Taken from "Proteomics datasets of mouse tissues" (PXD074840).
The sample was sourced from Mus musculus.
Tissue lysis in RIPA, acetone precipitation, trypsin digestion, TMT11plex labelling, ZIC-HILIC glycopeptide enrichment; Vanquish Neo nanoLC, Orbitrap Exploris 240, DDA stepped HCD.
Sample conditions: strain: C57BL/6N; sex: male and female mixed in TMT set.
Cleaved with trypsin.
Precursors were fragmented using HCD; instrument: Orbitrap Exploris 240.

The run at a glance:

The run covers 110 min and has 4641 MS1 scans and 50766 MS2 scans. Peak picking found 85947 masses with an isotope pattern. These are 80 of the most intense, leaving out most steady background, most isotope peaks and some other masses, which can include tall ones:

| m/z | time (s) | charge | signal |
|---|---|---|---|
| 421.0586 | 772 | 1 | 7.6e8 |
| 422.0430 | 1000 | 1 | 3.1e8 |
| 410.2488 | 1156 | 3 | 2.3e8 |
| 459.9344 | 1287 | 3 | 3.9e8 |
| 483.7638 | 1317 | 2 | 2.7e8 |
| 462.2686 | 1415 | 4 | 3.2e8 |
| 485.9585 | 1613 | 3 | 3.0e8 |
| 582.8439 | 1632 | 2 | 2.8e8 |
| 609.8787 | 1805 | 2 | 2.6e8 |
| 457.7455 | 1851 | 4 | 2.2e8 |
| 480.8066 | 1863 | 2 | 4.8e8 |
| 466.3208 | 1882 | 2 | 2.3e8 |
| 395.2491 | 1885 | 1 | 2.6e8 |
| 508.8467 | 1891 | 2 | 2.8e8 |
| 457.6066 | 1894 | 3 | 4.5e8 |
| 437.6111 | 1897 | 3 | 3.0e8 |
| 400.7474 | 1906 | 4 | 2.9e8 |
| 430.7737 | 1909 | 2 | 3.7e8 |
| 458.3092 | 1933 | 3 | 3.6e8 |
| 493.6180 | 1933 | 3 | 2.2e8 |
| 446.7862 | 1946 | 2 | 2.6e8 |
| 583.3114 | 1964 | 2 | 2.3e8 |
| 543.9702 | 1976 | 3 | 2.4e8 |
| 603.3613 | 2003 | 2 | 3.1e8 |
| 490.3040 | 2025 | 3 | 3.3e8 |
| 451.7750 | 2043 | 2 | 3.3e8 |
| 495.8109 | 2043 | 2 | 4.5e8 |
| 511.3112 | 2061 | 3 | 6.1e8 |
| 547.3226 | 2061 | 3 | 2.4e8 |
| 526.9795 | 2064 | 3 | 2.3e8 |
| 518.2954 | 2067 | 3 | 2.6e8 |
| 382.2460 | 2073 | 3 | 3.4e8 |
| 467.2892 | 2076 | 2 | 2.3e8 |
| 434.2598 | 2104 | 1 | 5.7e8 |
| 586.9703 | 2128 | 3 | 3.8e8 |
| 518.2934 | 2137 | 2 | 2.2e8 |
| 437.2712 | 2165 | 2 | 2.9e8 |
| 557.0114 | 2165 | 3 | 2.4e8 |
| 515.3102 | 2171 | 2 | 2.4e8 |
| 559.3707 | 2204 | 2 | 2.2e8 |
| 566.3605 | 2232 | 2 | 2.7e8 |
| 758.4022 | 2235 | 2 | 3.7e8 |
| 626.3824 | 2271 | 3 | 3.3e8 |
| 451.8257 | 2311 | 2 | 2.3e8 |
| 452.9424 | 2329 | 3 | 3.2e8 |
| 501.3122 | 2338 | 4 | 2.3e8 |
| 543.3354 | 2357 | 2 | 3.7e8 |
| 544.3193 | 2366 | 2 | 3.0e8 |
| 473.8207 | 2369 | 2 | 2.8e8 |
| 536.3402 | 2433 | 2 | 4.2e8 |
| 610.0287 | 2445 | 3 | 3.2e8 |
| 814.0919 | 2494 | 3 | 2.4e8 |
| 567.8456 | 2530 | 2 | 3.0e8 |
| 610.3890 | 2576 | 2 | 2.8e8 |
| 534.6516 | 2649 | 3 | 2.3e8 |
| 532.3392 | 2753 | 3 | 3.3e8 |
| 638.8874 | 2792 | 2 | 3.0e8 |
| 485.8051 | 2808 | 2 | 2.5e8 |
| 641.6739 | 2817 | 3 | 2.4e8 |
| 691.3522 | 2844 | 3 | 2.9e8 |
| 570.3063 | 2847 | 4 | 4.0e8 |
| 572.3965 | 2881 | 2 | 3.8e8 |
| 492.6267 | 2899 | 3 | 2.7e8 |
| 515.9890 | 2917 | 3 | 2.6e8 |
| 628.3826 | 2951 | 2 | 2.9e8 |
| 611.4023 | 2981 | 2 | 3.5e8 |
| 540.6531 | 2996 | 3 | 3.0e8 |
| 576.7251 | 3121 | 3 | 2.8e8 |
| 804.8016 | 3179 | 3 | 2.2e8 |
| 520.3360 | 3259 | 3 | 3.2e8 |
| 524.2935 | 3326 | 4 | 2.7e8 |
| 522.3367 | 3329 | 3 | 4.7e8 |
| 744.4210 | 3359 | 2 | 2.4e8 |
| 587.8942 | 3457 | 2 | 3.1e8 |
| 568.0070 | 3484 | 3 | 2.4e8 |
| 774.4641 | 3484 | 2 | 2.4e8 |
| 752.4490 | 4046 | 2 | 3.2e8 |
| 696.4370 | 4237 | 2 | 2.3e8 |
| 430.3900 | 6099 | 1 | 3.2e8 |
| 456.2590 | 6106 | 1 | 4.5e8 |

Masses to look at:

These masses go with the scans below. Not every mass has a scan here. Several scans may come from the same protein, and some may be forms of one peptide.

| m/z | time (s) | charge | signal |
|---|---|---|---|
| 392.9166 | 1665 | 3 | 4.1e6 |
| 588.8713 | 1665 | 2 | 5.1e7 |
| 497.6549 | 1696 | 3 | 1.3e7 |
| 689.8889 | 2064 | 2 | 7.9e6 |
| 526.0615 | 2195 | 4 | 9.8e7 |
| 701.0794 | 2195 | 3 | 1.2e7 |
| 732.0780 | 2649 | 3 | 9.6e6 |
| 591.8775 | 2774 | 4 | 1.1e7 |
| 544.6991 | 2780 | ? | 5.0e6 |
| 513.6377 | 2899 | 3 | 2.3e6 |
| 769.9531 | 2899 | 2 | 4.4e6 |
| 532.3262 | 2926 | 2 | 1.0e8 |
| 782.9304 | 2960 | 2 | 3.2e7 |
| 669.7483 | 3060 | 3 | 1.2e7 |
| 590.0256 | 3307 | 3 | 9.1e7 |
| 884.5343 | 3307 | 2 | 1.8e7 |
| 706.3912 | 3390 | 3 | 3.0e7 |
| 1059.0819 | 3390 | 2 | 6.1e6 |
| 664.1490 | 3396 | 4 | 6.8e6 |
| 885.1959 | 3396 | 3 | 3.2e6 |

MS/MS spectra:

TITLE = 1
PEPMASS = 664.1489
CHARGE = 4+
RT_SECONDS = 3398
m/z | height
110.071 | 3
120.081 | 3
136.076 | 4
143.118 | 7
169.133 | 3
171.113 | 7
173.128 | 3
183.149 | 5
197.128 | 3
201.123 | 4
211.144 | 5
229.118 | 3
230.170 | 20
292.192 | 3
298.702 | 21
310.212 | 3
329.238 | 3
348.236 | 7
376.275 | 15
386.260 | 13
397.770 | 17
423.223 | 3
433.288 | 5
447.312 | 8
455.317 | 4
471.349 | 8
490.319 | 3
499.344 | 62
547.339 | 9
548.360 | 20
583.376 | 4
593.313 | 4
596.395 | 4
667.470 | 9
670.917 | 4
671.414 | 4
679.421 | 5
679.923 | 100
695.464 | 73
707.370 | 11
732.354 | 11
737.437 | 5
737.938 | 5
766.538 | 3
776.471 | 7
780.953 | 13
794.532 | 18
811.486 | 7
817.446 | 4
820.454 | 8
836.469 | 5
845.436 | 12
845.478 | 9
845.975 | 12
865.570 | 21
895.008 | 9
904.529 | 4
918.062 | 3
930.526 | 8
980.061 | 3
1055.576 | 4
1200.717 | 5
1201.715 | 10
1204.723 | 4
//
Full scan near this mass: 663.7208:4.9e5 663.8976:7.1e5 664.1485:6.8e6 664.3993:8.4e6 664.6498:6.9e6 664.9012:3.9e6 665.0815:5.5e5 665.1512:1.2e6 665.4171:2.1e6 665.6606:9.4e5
Best hit: [+229.1629]-VGIPVVAVESDPK[+229.1629]QLDTAK[+229.1629]
Assignment confidence: high, 99%
Interpreted peaks:
m/z 143.118: int GI-CO
m/z 169.133: int PV-CO
m/z 171.113: int GI
m/z 183.149: int IP-CO
m/z 197.128: int PV
m/z 201.123: int VE-CO
m/z 211.144: int IP
m/z 229.118: int VE
m/z 230.170: tag ion
m/z 310.212: int IPV
m/z 329.238: b(1)
m/z 376.275: y(1)
m/z 386.260: b(2)
m/z 447.312: y(2)
m/z 455.317: int PK[+229.1629]
m/z 471.349: a(3)
m/z 499.344: b(3)
m/z 548.360: y(3)
m/z 583.376: int PK[+229.1629]Q
m/z 596.395: b(4)
m/z 667.470: a(5)
m/z 670.917: y(8)-H2O 2+
m/z 671.414: y(8)-NH3 2+
m/z 679.923: y(8) 2+
m/z 695.464: b(5)
m/z 737.437: y(9) 2+
m/z 737.938: y(9) 2+ isotope
m/z 766.538: a(6)
m/z 776.471: y(5)
m/z 780.953: y(10) 2+
m/z 794.532: b(6)
m/z 811.486: int PK[+229.1629]QLD
m/z 836.469: y(11)-H2O 2+
m/z 845.478: y(11) 2+
m/z 845.975: y(11) 2+ isotope
m/z 865.570: b(7)
m/z 895.008: y(12) 2+
m/z 904.529: y(6)
m/z 930.526: y(13) 2+
m/z 980.061: y(14) 2+

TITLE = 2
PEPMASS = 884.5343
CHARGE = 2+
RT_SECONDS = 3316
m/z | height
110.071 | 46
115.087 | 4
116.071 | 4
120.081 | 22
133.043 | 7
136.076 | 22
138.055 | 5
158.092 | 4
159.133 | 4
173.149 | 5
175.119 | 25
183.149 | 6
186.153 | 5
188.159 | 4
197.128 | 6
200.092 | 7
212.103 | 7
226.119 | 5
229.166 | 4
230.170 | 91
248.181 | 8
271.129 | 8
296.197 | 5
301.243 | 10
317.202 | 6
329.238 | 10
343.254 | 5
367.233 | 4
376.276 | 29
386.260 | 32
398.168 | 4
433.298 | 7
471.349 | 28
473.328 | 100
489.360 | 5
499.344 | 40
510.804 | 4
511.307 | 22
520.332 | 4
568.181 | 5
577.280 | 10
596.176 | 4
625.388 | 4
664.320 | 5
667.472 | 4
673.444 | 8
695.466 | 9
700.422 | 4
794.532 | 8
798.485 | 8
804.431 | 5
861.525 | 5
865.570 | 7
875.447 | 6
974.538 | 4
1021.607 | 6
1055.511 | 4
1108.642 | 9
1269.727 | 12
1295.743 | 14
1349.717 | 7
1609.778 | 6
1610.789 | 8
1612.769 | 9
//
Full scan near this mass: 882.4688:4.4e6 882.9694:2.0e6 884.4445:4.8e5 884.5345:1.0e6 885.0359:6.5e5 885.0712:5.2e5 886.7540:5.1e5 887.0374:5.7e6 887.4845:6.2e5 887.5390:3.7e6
Against scan 1, this peptide measures about 885.51 Da lighter. Recurring here: scan 1's b(1), b(2), b(3), b(5), b(6), b(7) and y(1).
Best hit: [+229.1629]-VGIPVVAVESDPK[+229.1629]
Assignment confidence: high, 99%
Interpreted peaks:
m/z 230.170: tag ion
m/z 296.197: int PVV
m/z 301.243: a(1)
m/z 329.238: b(1)
m/z 367.233: int GIPV
m/z 376.276: y(1)
m/z 386.260: b(2)
m/z 471.349: a(3)
m/z 473.328: y(2)
m/z 499.344: b(3)
m/z 667.472: a(5)
m/z 695.466: b(5)
m/z 794.532: b(6)
m/z 804.431: y(5)
m/z 865.570: b(7)
m/z 974.538: y(7)
m/z 1269.727: y(10)
m/z 1295.743: b(11)

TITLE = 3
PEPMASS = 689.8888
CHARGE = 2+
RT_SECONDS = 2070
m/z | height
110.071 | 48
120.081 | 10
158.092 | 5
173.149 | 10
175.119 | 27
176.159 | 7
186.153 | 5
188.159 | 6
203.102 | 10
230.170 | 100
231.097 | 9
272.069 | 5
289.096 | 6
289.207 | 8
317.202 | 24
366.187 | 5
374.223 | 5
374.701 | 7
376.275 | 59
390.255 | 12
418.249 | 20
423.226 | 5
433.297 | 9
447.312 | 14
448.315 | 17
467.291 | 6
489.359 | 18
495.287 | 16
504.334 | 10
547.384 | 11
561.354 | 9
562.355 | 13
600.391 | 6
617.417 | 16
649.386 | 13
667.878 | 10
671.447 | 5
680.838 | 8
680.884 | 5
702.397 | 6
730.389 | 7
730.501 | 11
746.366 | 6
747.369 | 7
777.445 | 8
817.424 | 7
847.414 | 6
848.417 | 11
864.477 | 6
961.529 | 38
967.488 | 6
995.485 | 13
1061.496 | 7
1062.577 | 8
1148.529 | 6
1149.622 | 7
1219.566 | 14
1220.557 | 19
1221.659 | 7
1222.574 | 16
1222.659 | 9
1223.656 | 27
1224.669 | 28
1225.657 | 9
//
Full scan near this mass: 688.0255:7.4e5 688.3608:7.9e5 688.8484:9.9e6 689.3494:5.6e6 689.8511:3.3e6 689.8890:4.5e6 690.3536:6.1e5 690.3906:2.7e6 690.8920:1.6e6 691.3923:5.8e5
Best hit: [+229.1629]-STPSGASWK[+229.1629]
Assignment confidence: high, 99%
Interpreted peaks:
m/z 230.170: tag ion
m/z 289.207: a(1)
m/z 317.202: b(1)
m/z 376.275: y(1)
m/z 390.255: a(2)
m/z 418.249: b(2)
m/z 562.355: y(2)
m/z 649.386: y(3)
m/z 680.884: parent-H2O 2+
m/z 702.397: a(6)
m/z 730.389: b(6)
m/z 777.445: y(5)
m/z 817.424: b(7)
m/z 864.477: y(6)
m/z 961.529: y(7)
m/z 1062.577: y(8)

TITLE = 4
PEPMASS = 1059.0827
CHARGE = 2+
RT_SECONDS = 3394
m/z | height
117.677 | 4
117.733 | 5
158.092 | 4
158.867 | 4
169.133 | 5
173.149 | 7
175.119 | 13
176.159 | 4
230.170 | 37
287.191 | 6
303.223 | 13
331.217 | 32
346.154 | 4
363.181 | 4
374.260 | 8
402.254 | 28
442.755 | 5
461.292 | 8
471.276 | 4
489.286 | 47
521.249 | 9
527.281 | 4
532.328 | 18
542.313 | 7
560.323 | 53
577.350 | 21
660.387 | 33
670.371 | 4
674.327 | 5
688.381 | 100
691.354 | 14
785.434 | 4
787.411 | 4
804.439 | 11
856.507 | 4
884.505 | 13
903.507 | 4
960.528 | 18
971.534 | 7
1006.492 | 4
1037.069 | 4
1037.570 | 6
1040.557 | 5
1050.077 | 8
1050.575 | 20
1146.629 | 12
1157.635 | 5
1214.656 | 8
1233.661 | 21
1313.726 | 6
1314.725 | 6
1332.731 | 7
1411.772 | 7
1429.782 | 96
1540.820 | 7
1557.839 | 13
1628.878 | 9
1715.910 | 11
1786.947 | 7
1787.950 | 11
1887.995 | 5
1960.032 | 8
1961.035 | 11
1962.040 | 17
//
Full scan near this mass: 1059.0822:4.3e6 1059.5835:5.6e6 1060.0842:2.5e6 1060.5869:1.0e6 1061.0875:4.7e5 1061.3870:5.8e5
Best hit: [+229.1629]-TASAQPVSSVGVLGLGTMGR
Assignment confidence: high, 99%
Interpreted peaks:
m/z 158.092: y(1)-NH3
m/z 175.119: y(1)
m/z 230.170: tag ion
m/z 303.223: a(1)
m/z 331.217: b(1)
m/z 346.154: y(3)-NH3
m/z 363.181: y(3)
m/z 374.260: a(2)
m/z 402.254: b(2)
m/z 461.292: a(3)
m/z 471.276: b(3)-H2O
m/z 489.286: b(3)
m/z 521.249: y(5)
m/z 527.281: int PVSSVG
m/z 532.328: a(4)
m/z 542.313: b(4)-H2O
m/z 560.323: b(4)
m/z 660.387: a(5)
m/z 670.371: b(5)-H2O
m/z 674.327: y(7)-NH3
m/z 688.381: b(5)
m/z 691.354: y(7)
m/z 785.434: b(6)
m/z 787.411: y(8)-NH3
m/z 804.439: y(8)
m/z 856.507: a(7)
m/z 884.505: b(7)
m/z 903.507: y(9)
m/z 960.528: y(10)
m/z 971.534: b(8)
m/z 1040.557: b(9)-H2O
m/z 1050.077: parent-H2O 2+
m/z 1050.575: parent-NH3 2+
m/z 1146.629: y(12)
m/z 1157.635: b(10)
m/z 1214.656: b(11)
m/z 1233.661: y(13)
m/z 1313.726: b(12)
m/z 1314.725: y(14)-H2O
m/z 1332.731: y(14)
m/z 1411.772: y(15)-H2O
m/z 1429.782: y(15)
m/z 1540.820: y(16)-NH3
m/z 1557.839: y(16)
m/z 1628.878: y(17)
m/z 1715.910: y(18)
m/z 1786.947: y(19)
m/z 1787.950: y(19) isotope

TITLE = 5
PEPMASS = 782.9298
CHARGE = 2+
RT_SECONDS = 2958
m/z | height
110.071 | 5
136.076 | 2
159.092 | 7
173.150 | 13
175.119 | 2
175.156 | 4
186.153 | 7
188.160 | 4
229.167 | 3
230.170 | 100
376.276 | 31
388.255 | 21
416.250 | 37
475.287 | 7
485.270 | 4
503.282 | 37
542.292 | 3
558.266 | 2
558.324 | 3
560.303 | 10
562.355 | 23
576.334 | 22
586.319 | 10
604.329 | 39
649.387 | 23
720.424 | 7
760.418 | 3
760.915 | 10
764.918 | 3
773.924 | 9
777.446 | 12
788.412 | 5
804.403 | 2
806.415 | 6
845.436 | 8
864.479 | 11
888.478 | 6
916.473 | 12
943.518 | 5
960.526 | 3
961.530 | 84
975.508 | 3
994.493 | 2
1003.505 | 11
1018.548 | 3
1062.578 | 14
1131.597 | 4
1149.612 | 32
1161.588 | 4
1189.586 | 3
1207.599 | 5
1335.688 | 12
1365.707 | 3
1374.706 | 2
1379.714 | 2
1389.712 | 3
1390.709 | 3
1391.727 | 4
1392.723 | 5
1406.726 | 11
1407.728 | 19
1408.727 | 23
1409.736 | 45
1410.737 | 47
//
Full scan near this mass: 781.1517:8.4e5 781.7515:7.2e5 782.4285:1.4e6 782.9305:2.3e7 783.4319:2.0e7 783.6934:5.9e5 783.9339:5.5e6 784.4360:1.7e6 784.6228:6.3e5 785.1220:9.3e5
Against scan 3, this peptide measures about 186.08 Da heavier. Shared peaks include that scan's y(1), y(2), y(3), y(5), y(6), y(7) and y(8). Shifted by that mass: that scan's b(1) to 503.282 (b(2) here), b(2) to 604.329 (b(3) here), b(6) to 916.473 (b(7) here), b(7) to 1003.505 (b(8) here).
Best hit: [+229.1629]-WSTPSGASWK[+229.1629]
Assignment confidence: high, 99%
Interpreted peaks:
m/z 159.092: immonium W
m/z 230.170: tag ion
m/z 376.276: y(1)
m/z 388.255: a(1)
m/z 416.250: b(1)
m/z 475.287: a(2)
m/z 485.270: b(2)-H2O
m/z 503.282: b(2)
m/z 562.355: y(2)
m/z 576.334: a(3)
m/z 586.319: b(3)-H2O
m/z 604.329: b(3)
m/z 649.387: y(3)
m/z 720.424: y(4)
m/z 760.418: y(5)-NH3
m/z 773.924: parent-H2O 2+
m/z 777.446: y(5)
m/z 788.412: b(5)
m/z 845.436: b(6)
m/z 864.479: y(6)
m/z 888.478: a(7)
m/z 916.473: b(7)
m/z 943.518: y(7)-H2O
m/z 961.530: y(7)
m/z 975.508: a(8)
m/z 1003.505: b(8)
m/z 1062.578: y(8)
m/z 1131.597: y(9)-H2O
m/z 1149.612: y(9)
m/z 1161.588: a(9)
m/z 1189.586: b(9)

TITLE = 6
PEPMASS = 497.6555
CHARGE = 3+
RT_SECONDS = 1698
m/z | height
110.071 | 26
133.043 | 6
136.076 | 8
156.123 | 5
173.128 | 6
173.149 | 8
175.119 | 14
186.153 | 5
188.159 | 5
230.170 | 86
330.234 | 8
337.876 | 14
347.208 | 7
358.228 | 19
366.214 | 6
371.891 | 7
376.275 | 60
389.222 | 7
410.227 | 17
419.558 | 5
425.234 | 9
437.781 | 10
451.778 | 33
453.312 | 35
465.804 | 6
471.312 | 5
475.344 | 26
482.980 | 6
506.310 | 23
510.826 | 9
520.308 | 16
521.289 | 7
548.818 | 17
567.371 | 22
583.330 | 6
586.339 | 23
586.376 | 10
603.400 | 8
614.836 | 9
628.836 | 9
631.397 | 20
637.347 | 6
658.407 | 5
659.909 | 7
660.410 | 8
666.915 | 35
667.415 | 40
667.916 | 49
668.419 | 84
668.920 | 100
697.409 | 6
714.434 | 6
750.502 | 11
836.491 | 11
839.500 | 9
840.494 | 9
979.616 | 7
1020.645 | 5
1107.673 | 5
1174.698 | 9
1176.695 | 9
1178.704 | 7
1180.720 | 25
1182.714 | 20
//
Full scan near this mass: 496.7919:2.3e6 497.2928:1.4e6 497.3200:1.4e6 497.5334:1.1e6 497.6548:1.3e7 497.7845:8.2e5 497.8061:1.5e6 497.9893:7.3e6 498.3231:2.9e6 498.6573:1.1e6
Best hit: [+229.1629]-QLDTAK[+229.1629]K[+229.1629]
Assignment confidence: high, 98%
Interpreted peaks:
m/z 230.170: tag ion
m/z 330.234: a(1)
m/z 358.228: b(1)
m/z 376.275: y(1)
m/z 453.312: y(4) 2+
m/z 471.312: b(2)
m/z 510.826: y(5) 2+
m/z 567.371: y(6) 2+
m/z 586.339: b(3)
m/z 1020.645: y(5)

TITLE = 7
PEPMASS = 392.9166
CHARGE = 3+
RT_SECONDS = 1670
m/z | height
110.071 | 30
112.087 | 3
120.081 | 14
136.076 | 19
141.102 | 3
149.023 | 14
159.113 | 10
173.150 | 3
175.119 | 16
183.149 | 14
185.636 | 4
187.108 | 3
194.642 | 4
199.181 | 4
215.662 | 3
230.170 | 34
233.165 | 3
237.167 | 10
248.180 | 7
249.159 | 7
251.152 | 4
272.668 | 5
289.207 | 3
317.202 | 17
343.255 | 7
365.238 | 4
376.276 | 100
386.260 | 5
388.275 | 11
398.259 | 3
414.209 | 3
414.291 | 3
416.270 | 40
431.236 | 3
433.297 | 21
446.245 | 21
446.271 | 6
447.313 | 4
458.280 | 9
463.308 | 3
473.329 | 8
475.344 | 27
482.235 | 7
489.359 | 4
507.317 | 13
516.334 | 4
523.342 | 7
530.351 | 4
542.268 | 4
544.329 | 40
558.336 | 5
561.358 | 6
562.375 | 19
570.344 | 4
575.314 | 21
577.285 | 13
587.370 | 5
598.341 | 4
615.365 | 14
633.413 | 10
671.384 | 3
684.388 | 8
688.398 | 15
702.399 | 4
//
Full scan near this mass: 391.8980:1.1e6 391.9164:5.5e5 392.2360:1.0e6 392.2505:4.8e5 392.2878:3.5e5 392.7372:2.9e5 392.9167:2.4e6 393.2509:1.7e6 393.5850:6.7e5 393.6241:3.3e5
Best hit: [+229.1629]-SVQASVK[+229.1629]
Assignment confidence: high, 99%
Interpreted peaks:
m/z 159.113: int SV-CO
m/z 187.108: int SV
m/z 230.170: tag ion
m/z 289.207: a(1)
m/z 317.202: b(1)
m/z 376.276: y(1)
m/z 388.275: a(2)
m/z 398.259: b(2)-H2O
m/z 416.270: b(2)
m/z 475.344: y(2)
m/z 516.334: a(3)
m/z 544.329: b(3)
m/z 562.375: y(3)
m/z 587.370: a(4)
m/z 598.341: b(4)-NH3
m/z 615.365: b(4)
m/z 633.413: y(4)
m/z 684.388: b(5)-H2O
m/z 702.399: b(5)

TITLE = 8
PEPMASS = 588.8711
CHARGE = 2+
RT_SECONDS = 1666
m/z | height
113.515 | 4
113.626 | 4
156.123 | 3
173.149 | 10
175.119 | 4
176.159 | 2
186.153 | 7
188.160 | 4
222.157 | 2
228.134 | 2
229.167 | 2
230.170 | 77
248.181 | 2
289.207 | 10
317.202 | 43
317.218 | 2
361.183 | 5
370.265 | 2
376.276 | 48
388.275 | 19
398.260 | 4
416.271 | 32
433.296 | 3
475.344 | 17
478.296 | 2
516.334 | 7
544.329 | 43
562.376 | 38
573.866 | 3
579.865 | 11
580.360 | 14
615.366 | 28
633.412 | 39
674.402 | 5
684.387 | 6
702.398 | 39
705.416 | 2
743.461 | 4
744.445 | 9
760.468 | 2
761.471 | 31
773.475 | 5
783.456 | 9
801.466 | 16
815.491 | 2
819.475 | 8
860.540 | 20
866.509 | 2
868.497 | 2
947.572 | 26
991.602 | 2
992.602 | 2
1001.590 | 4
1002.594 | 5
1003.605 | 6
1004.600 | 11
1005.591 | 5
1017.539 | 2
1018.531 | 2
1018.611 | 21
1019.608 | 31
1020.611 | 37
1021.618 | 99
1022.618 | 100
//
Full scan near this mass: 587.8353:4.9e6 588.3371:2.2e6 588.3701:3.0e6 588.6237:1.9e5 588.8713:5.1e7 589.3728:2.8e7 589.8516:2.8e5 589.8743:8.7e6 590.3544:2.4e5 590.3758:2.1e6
The same neutral mass as scan 7, at another charge and at about the same time. Recurring here: that scan's b(2), b(3), b(4), b(5), y(1), y(2), y(3) and y(4).
Best hit: [+229.1629]-SVQASVK[+229.1629]
Assignment confidence: high, 99%
Interpreted peaks:
m/z 228.134: int VQ
m/z 230.170: tag ion
m/z 289.207: a(1)
m/z 317.202: b(1)
m/z 376.276: y(1)
m/z 388.275: a(2)
m/z 398.260: b(2)-H2O
m/z 416.271: b(2)
m/z 475.344: y(2)
m/z 516.334: a(3)
m/z 544.329: b(3)
m/z 562.376: y(3)
m/z 579.865: parent-H2O 2+
m/z 580.360: parent-NH3 2+
m/z 615.366: b(4)
m/z 633.412: y(4)
m/z 674.402: a(5)
m/z 684.387: b(5)-H2O
m/z 702.398: b(5)
m/z 743.461: y(5)-H2O
m/z 744.445: y(5)-NH3
m/z 761.471: y(5)
m/z 773.475: a(6)
m/z 783.456: b(6)-H2O
m/z 801.466: b(6)
m/z 860.540: y(6)

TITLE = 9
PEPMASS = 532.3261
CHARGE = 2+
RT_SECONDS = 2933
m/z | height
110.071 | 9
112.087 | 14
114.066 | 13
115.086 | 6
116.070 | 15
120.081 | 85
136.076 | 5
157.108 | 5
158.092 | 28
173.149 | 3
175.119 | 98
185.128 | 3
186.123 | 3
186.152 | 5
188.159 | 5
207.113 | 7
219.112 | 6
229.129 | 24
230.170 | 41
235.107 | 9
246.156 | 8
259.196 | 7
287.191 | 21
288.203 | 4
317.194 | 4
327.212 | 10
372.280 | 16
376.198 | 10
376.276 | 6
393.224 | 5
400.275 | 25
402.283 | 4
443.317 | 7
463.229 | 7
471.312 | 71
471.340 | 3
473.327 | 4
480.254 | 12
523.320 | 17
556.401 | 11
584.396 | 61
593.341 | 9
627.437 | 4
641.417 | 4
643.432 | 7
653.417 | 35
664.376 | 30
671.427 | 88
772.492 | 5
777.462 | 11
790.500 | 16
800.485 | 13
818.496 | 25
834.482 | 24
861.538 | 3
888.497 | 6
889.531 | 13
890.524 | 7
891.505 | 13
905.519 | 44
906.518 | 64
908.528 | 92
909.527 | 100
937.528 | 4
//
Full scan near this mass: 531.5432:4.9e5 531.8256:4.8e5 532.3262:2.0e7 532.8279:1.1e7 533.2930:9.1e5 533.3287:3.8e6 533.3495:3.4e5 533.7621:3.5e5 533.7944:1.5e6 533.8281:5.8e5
Best hit: [+229.1629]-GIAISFAR
Assignment confidence: high, 99%
Interpreted peaks:
m/z 112.087: immonium R-NH3
m/z 120.081: immonium F
m/z 157.108: y(1)-H2O
m/z 158.092: y(1)-NH3
m/z 175.119: y(1)
m/z 185.128: int IA
m/z 207.113: int SF-CO
m/z 219.112: int FA
m/z 229.129: y(2)-NH3
m/z 230.170: tag ion
m/z 235.107: int SF
m/z 246.156: y(2)
m/z 259.196: a(1)
m/z 287.191: b(1)
m/z 372.280: a(2)
m/z 376.198: y(3)-NH3
m/z 393.224: y(3)
m/z 400.275: b(2)
m/z 443.317: a(3)
m/z 463.229: y(4)-NH3
m/z 471.312: b(3)
m/z 480.254: y(4)
m/z 523.320: parent-H2O 2+
m/z 556.401: a(4)
m/z 584.396: b(4)
m/z 593.341: y(5)
m/z 643.432: a(5)
m/z 653.417: b(5)-H2O
m/z 664.376: y(6)
m/z 671.427: b(5)
m/z 777.462: y(7)
m/z 790.500: a(6)
m/z 800.485: b(6)-H2O
m/z 818.496: b(6)
m/z 861.538: a(7)
m/z 889.531: b(7)

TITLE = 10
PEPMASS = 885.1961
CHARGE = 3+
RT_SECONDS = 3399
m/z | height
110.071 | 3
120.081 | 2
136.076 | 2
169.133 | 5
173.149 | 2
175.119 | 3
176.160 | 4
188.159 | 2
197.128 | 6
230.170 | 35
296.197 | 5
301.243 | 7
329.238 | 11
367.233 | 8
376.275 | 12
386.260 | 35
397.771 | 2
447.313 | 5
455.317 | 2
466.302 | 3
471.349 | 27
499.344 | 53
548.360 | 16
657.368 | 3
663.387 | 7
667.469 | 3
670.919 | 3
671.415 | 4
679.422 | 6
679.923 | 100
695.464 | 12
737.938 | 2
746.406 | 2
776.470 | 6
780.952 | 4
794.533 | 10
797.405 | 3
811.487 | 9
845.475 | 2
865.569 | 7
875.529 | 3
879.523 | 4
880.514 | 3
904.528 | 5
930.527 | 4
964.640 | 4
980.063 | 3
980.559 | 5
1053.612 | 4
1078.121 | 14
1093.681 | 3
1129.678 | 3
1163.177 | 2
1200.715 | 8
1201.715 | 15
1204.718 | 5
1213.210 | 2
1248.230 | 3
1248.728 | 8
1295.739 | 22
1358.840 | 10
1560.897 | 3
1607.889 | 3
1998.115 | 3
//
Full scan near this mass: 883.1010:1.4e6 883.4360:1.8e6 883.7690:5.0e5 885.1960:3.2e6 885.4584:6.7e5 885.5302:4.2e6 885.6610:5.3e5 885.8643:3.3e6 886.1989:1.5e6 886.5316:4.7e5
Same neutral mass as scan 1, in a different charge state and at about the same time. Shared peaks include scan 1's y(3), y(5), y(6), y(8) 2+, y(10) 2+, y(11) 2+, y(13) 2+ and y(14) 2+.
Best hit: [+229.1629]-VGIPVVAVESDPK[+229.1629]QLDTAK[+229.1629]
Assignment confidence: high, 99%
Interpreted peaks:
m/z 169.133: int PV-CO
m/z 197.128: int PV
m/z 230.170: tag ion
m/z 296.197: int PVV
m/z 301.243: a(1)
m/z 329.238: b(1)
m/z 367.233: int GIPV
m/z 376.275: y(1)
m/z 386.260: b(2)
m/z 447.313: y(2)
m/z 455.317: int PK[+229.1629]
m/z 466.302: int PVVAV
m/z 471.349: a(3)
m/z 499.344: b(3)
m/z 548.360: y(3)
m/z 663.387: y(4)
m/z 667.469: a(5)
m/z 670.919: y(8)-H2O 2+
m/z 671.415: y(8)-NH3 2+
m/z 679.923: y(8) 2+
m/z 695.464: b(5)
m/z 776.470: y(5)
m/z 780.952: y(10) 2+
m/z 794.533: b(6)
m/z 811.487: int PK[+229.1629]QLD
m/z 845.475: y(11) 2+
m/z 865.569: b(7)
m/z 875.529: b(13) 2+
m/z 879.523: parent-NH3 3+
m/z 904.528: y(6)
m/z 930.527: y(13) 2+
m/z 964.640: b(8)
m/z 980.063: y(14) 2+
m/z 980.559: y(14) 2+ isotope
m/z 1053.612: b(16) 2+
m/z 1078.121: y(16) 2+
m/z 1093.681: b(9)
m/z 1163.177: y(18) 2+
m/z 1295.739: b(11)
m/z 1358.840: y(8)
m/z 1560.897: y(10)

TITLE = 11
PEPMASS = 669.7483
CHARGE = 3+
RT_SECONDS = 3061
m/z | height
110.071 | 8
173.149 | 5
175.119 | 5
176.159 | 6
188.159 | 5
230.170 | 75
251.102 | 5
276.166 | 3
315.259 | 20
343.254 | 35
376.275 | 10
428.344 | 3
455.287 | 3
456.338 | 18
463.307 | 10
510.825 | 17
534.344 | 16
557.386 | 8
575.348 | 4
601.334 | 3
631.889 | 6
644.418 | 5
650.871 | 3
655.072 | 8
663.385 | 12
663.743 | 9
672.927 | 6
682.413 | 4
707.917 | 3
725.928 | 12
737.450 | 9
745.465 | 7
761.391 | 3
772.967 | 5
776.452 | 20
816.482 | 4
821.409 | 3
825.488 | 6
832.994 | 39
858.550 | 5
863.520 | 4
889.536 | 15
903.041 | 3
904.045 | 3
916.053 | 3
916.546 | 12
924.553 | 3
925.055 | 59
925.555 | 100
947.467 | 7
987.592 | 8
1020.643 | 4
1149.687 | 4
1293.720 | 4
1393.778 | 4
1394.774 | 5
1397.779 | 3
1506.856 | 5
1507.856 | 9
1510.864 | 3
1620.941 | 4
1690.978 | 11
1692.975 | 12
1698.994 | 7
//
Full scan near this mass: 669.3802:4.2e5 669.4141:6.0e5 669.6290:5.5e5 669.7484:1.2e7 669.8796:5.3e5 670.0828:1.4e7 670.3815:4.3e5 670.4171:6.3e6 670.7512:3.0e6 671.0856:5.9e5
Best hit: [+229.1629]-IITSTLEK[+229.1629]EASK[+229.1629]
Assignment confidence: high, 99%
Interpreted peaks:
m/z 230.170: tag ion
m/z 315.259: a(1)
m/z 343.254: b(1)
m/z 376.275: y(1)
m/z 428.344: a(2)
m/z 456.338: b(2)
m/z 463.307: y(2)
m/z 510.825: y(5) 2+
m/z 534.344: y(3)
m/z 557.386: b(3)
m/z 575.348: y(6) 2+
m/z 631.889: y(7) 2+
m/z 644.418: b(4)
m/z 663.385: y(4)
m/z 663.743: parent-H2O 3+
m/z 672.927: b(8) 2+
m/z 682.413: y(8) 2+
m/z 725.928: y(9) 2+
m/z 737.450: b(9) 2+
m/z 745.465: b(5)
m/z 772.967: b(10) 2+
m/z 776.452: y(10) 2+
m/z 816.482: b(11) 2+
m/z 832.994: y(11) 2+
m/z 858.550: b(6)
m/z 987.592: b(7)
m/z 1020.643: y(5)
m/z 1149.687: y(6)

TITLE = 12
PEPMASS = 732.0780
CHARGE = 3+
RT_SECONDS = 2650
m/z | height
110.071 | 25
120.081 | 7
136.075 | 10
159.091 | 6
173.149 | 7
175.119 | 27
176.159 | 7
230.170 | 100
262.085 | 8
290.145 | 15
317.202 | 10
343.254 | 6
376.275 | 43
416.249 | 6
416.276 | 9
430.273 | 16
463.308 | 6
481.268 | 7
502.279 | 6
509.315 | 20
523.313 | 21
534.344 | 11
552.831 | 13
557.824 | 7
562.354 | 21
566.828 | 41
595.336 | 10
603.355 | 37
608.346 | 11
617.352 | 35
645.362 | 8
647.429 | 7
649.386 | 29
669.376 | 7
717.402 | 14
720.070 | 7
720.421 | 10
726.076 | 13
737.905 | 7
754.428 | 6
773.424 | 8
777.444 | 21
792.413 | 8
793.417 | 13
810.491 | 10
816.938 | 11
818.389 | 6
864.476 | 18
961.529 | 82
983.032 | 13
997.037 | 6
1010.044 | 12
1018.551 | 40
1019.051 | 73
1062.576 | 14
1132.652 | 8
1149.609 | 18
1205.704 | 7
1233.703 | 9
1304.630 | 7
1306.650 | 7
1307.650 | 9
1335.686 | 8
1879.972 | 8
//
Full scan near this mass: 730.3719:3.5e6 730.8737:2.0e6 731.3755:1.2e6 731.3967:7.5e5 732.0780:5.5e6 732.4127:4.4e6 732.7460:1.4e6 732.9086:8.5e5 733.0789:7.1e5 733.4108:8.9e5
Relative to scan 5, this peptide measures about 629.37 Da heavier. The peaks in common include that scan's y(2), y(3), y(4), y(5), y(6), y(7), y(8) and y(9). Moved by the same mass: scan 5's b(2) to 1132.652 (b(6) here), b(3) to 1233.703 (b(7) here).
Best hit: [+229.1629]-SANK[+229.1629]WSTPSGASWK[+229.1629]
Assignment confidence: high, 99%
Interpreted peaks:
m/z 159.091: immonium W
m/z 230.170: tag ion
m/z 317.202: b(1)
m/z 376.275: y(1)
m/z 430.273: b(4) 2+
m/z 481.268: y(7) 2+
m/z 502.279: b(3)
m/z 523.313: b(5) 2+
m/z 557.824: b(6)-H2O 2+
m/z 562.354: y(2)
m/z 566.828: b(6) 2+
m/z 608.346: b(7)-H2O 2+
m/z 617.352: b(7) 2+
m/z 649.386: y(3)
m/z 720.421: y(4)
m/z 726.076: parent-H2O 3+
m/z 737.905: b(10) 2+
m/z 773.424: b(11) 2+
m/z 777.444: y(5)
m/z 816.938: b(12) 2+
m/z 864.476: y(6)
m/z 961.529: y(7)
m/z 1062.576: y(8)
m/z 1132.652: b(6)
m/z 1149.609: y(9)
m/z 1205.704: a(7)
m/z 1233.703: b(7)
m/z 1335.686: y(10)

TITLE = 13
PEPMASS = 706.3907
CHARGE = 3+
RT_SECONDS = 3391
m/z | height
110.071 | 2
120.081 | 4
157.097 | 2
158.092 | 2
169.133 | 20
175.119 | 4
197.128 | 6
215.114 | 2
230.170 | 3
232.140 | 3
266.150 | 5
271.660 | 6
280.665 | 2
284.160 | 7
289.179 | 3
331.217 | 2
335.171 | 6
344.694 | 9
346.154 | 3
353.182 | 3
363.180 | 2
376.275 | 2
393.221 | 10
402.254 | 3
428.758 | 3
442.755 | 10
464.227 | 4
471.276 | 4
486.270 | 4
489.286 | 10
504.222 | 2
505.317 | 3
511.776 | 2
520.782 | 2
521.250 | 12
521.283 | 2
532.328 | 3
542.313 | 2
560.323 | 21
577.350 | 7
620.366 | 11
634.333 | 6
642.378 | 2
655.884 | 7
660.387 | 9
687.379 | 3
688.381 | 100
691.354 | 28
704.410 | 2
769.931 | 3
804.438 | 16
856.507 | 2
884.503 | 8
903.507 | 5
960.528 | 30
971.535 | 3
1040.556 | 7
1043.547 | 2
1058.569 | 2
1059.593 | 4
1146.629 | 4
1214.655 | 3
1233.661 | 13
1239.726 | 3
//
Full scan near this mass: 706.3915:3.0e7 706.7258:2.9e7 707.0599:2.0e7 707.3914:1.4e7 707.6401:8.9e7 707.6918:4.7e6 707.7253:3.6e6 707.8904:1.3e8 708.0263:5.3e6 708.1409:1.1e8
The same neutral mass as scan 4, in a different charge state and at about the same time. The peaks in common include scan 4's y(3), y(5), y(7), y(8), y(9), y(10), y(12) and y(13).
Best hit: [+229.1629]-TASAQPVSSVGVLGLGTMGR
Assignment confidence: high, 99%
Interpreted peaks:
m/z 157.097: int VG
m/z 158.092: y(1)-NH3
m/z 169.133: int PV-CO
m/z 175.119: y(1)
m/z 197.128: int PV
m/z 215.114: y(2)-NH3
m/z 230.170: tag ion
m/z 232.140: y(2)
m/z 266.150: int PVS-H2O
m/z 284.160: int PVS
m/z 331.217: b(1)
m/z 346.154: y(3)-NH3
m/z 363.180: y(3)
m/z 402.254: b(2)
m/z 464.227: y(4)
m/z 471.276: b(3)-H2O
m/z 489.286: b(3)
m/z 504.222: y(5)-NH3
m/z 521.250: y(5)
m/z 532.328: a(4)
m/z 542.313: b(4)-H2O
m/z 560.323: b(4)
m/z 634.333: y(6)
m/z 660.387: a(5)
m/z 688.381: b(5)
m/z 691.354: y(7)
m/z 804.438: y(8)
m/z 856.507: a(7)
m/z 884.503: b(7)
m/z 903.507: y(9)
m/z 960.528: y(10)
m/z 971.535: b(8)
m/z 1040.556: b(9)-H2O
m/z 1058.569: b(9)
m/z 1059.593: y(11)
m/z 1146.629: y(12)
m/z 1214.655: b(11)
m/z 1233.661: y(13)

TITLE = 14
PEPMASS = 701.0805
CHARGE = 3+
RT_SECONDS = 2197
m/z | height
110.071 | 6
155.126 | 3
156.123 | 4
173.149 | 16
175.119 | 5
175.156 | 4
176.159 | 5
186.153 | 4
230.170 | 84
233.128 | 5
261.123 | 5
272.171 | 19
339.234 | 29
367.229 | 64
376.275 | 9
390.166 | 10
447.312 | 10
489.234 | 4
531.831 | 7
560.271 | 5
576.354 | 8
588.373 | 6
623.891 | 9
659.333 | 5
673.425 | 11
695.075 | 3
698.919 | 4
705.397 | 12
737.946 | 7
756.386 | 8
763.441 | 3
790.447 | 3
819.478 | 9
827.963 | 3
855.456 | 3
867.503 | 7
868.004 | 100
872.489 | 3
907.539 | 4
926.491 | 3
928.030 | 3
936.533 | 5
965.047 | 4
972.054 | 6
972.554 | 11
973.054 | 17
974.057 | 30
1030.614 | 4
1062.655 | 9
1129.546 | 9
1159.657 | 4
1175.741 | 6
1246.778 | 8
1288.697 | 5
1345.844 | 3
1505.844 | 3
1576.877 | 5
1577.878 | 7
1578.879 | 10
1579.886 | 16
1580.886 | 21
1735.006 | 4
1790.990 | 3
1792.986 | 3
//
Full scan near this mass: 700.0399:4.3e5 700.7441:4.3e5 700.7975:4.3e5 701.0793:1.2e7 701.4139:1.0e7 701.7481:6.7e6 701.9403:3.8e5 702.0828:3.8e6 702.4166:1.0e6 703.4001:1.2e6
Best hit: [+229.1629]-HPYEVAIK[+229.1629]EEAK[+229.1629]
Assignment confidence: high, 99%
Interpreted peaks:
m/z 110.071: immonium H
m/z 230.170: tag ion
m/z 233.128: int PY-CO
m/z 261.123: int PY
m/z 339.234: a(1)
m/z 367.229: b(1)
m/z 376.275: y(1)
m/z 390.166: int PYE
m/z 447.312: y(2)
m/z 489.234: int PYEV
m/z 531.831: y(5) 2+
m/z 560.271: int PYEVA
m/z 576.354: y(3)
m/z 588.373: y(6) 2+
m/z 623.891: y(7) 2+
m/z 673.425: y(8) 2+
m/z 695.075: parent-H2O 3+
m/z 698.919: b(8) 2+
m/z 705.397: y(4)
m/z 737.946: y(9) 2+
m/z 756.386: b(4)
m/z 763.441: b(9) 2+
m/z 819.478: y(10) 2+
m/z 827.963: b(10) 2+
m/z 855.456: b(5)
m/z 868.004: y(11) 2+
m/z 926.491: b(6)
m/z 1062.655: y(5)
m/z 1175.741: y(6)
m/z 1246.778: y(7)
m/z 1345.844: y(8)
m/z 1735.006: y(11)

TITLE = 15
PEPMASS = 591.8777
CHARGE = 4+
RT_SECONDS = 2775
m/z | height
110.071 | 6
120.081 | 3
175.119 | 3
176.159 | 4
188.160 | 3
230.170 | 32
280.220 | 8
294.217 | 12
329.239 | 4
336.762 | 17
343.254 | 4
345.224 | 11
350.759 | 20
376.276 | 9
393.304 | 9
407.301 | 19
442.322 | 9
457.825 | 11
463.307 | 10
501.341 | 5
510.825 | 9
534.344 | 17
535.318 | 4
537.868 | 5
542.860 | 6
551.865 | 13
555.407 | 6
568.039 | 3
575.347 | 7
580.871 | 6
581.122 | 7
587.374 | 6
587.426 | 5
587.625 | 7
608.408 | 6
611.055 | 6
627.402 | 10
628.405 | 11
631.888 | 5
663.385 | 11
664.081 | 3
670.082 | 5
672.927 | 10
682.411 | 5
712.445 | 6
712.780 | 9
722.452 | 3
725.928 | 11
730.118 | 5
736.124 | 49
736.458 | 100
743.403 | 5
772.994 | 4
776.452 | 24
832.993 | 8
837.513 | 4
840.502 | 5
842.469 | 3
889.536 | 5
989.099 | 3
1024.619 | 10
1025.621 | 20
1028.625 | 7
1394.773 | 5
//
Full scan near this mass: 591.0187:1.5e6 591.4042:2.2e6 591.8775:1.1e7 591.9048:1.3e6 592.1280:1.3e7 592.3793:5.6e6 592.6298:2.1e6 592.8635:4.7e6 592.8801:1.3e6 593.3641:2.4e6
Compared with scan 11, this peptide measures about 357.26 Da heavier. Recurring here: scan 11's y(4), y(5) 2+, y(6) 2+, y(7) 2+, y(8) 2+, y(9) 2+, y(10) 2+ and y(11) 2+.
Best hit: [+229.1629]-K[+229.1629]IITSTLEK[+229.1629]EASK[+229.1629]
Assignment confidence: high, 99%
Interpreted peaks:
m/z 230.170: tag ion
m/z 294.217: b(1) 2+
m/z 350.759: b(2) 2+
m/z 376.276: y(1)
m/z 407.301: b(3) 2+
m/z 457.825: b(4) 2+
m/z 463.307: y(2)
m/z 501.341: b(5) 2+
m/z 510.825: y(5) 2+
m/z 534.344: y(3)
m/z 542.860: b(6)-H2O 2+
m/z 551.865: b(6) 2+
m/z 568.039: b(9) 3+
m/z 575.347: y(6) 2+
m/z 587.374: parent-H2O 4+
m/z 587.426: b(1)
m/z 587.625: parent-NH3 4+
m/z 608.408: b(7) 2+
m/z 611.055: b(10) 3+
m/z 631.888: y(7) 2+
m/z 663.385: y(4)
m/z 672.927: b(8) 2+
m/z 682.411: y(8) 2+
m/z 725.928: y(9) 2+
m/z 776.452: y(10) 2+
m/z 832.993: y(11) 2+
m/z 889.536: y(12) 2+

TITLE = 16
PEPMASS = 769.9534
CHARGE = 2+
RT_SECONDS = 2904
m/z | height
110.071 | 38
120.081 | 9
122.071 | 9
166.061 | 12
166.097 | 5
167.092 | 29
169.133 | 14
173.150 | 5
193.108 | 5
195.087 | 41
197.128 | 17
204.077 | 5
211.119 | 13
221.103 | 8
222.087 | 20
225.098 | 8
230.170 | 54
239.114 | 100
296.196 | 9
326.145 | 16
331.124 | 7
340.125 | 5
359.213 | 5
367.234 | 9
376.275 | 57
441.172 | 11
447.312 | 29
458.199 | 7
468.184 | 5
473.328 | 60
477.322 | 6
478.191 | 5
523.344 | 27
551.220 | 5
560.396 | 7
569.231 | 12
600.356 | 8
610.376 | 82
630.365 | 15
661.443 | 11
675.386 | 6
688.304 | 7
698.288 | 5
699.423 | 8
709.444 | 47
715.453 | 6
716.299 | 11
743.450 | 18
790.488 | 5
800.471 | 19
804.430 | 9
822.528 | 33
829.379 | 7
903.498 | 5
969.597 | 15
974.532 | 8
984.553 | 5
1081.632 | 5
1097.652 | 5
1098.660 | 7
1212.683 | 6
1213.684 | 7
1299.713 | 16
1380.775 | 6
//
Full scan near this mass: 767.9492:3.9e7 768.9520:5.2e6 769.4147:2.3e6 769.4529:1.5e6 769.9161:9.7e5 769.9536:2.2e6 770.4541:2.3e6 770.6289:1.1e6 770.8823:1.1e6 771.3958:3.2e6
Relative to scan 2, the neutral mass is about 229.16 Da lighter. Recurring here: that scan's y(1), y(2), y(5) and y(7).
Best hit: VGIPVVAVESDPK[+229.1629]
Assignment confidence: fairly high, 90%
Interpreted peaks:
m/z 230.170: tag ion
m/z 367.234: b(4)
m/z 376.275: y(1)
m/z 473.328: y(2)
m/z 675.386: y(4)
m/z 804.430: y(5)
m/z 903.498: y(6)
m/z 974.532: y(7)

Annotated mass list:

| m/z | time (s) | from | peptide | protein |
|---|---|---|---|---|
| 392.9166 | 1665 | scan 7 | [+229.1629]-SVQASVK[+229.1629] | Ehhadh |
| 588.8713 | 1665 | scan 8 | [+229.1629]-SVQASVK[+229.1629] | Ehhadh |
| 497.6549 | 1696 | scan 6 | [+229.1629]-QLDTAK[+229.1629]K[+229.1629] | Ehhadh |
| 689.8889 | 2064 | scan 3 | [+229.1629]-STPSGASWK[+229.1629] | Ehhadh |
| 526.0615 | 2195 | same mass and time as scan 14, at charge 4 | [+229.1629]-HPYEVAIK[+229.1629]EEAK[+229.1629] | Ehhadh |
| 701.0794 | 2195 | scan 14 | [+229.1629]-HPYEVAIK[+229.1629]EEAK[+229.1629] | Ehhadh |
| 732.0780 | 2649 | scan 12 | [+229.1629]-SANK[+229.1629]WSTPSGASWK[+229.1629] | Ehhadh |
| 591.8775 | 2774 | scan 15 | [+229.1629]-K[+229.1629]IITSTLEK[+229.1629]EASK[+229.1629] | Ehhadh |
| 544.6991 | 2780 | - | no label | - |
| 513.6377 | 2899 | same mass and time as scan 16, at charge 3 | VGIPVVAVESDPK[+229.1629] | Ehhadh |
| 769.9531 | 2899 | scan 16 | VGIPVVAVESDPK[+229.1629] | Ehhadh |
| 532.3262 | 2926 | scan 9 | [+229.1629]-GIAISFAR | Ehhadh |
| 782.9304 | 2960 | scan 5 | [+229.1629]-WSTPSGASWK[+229.1629] | Ehhadh |
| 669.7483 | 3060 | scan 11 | [+229.1629]-IITSTLEK[+229.1629]EASK[+229.1629] | Ehhadh |
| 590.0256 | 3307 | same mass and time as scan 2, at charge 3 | [+229.1629]-VGIPVVAVESDPK[+229.1629] | Ehhadh |
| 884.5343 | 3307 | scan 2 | [+229.1629]-VGIPVVAVESDPK[+229.1629] | Ehhadh |
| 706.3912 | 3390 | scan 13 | [+229.1629]-TASAQPVSSVGVLGLGTMGR | Ehhadh |
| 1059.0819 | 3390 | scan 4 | [+229.1629]-TASAQPVSSVGVLGLGTMGR | Ehhadh |
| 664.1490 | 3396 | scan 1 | [+229.1629]-VGIPVVAVESDPK[+229.1629]QLDTAK[+229.1629] | Ehhadh |
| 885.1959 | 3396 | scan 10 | [+229.1629]-VGIPVVAVESDPK[+229.1629]QLDTAK[+229.1629] | Ehhadh |

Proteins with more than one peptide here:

- Scans 1, 2, 3, 4, 5, 6, 7, 8, 9, 10, 11, 12, 13, 14, 15 and 16: 12 peptides of Peroxisomal bifunctional enzyme (Ehhadh, Q9DBM2). These scans cover residues 234-252 and 275-348 of its 718 residues.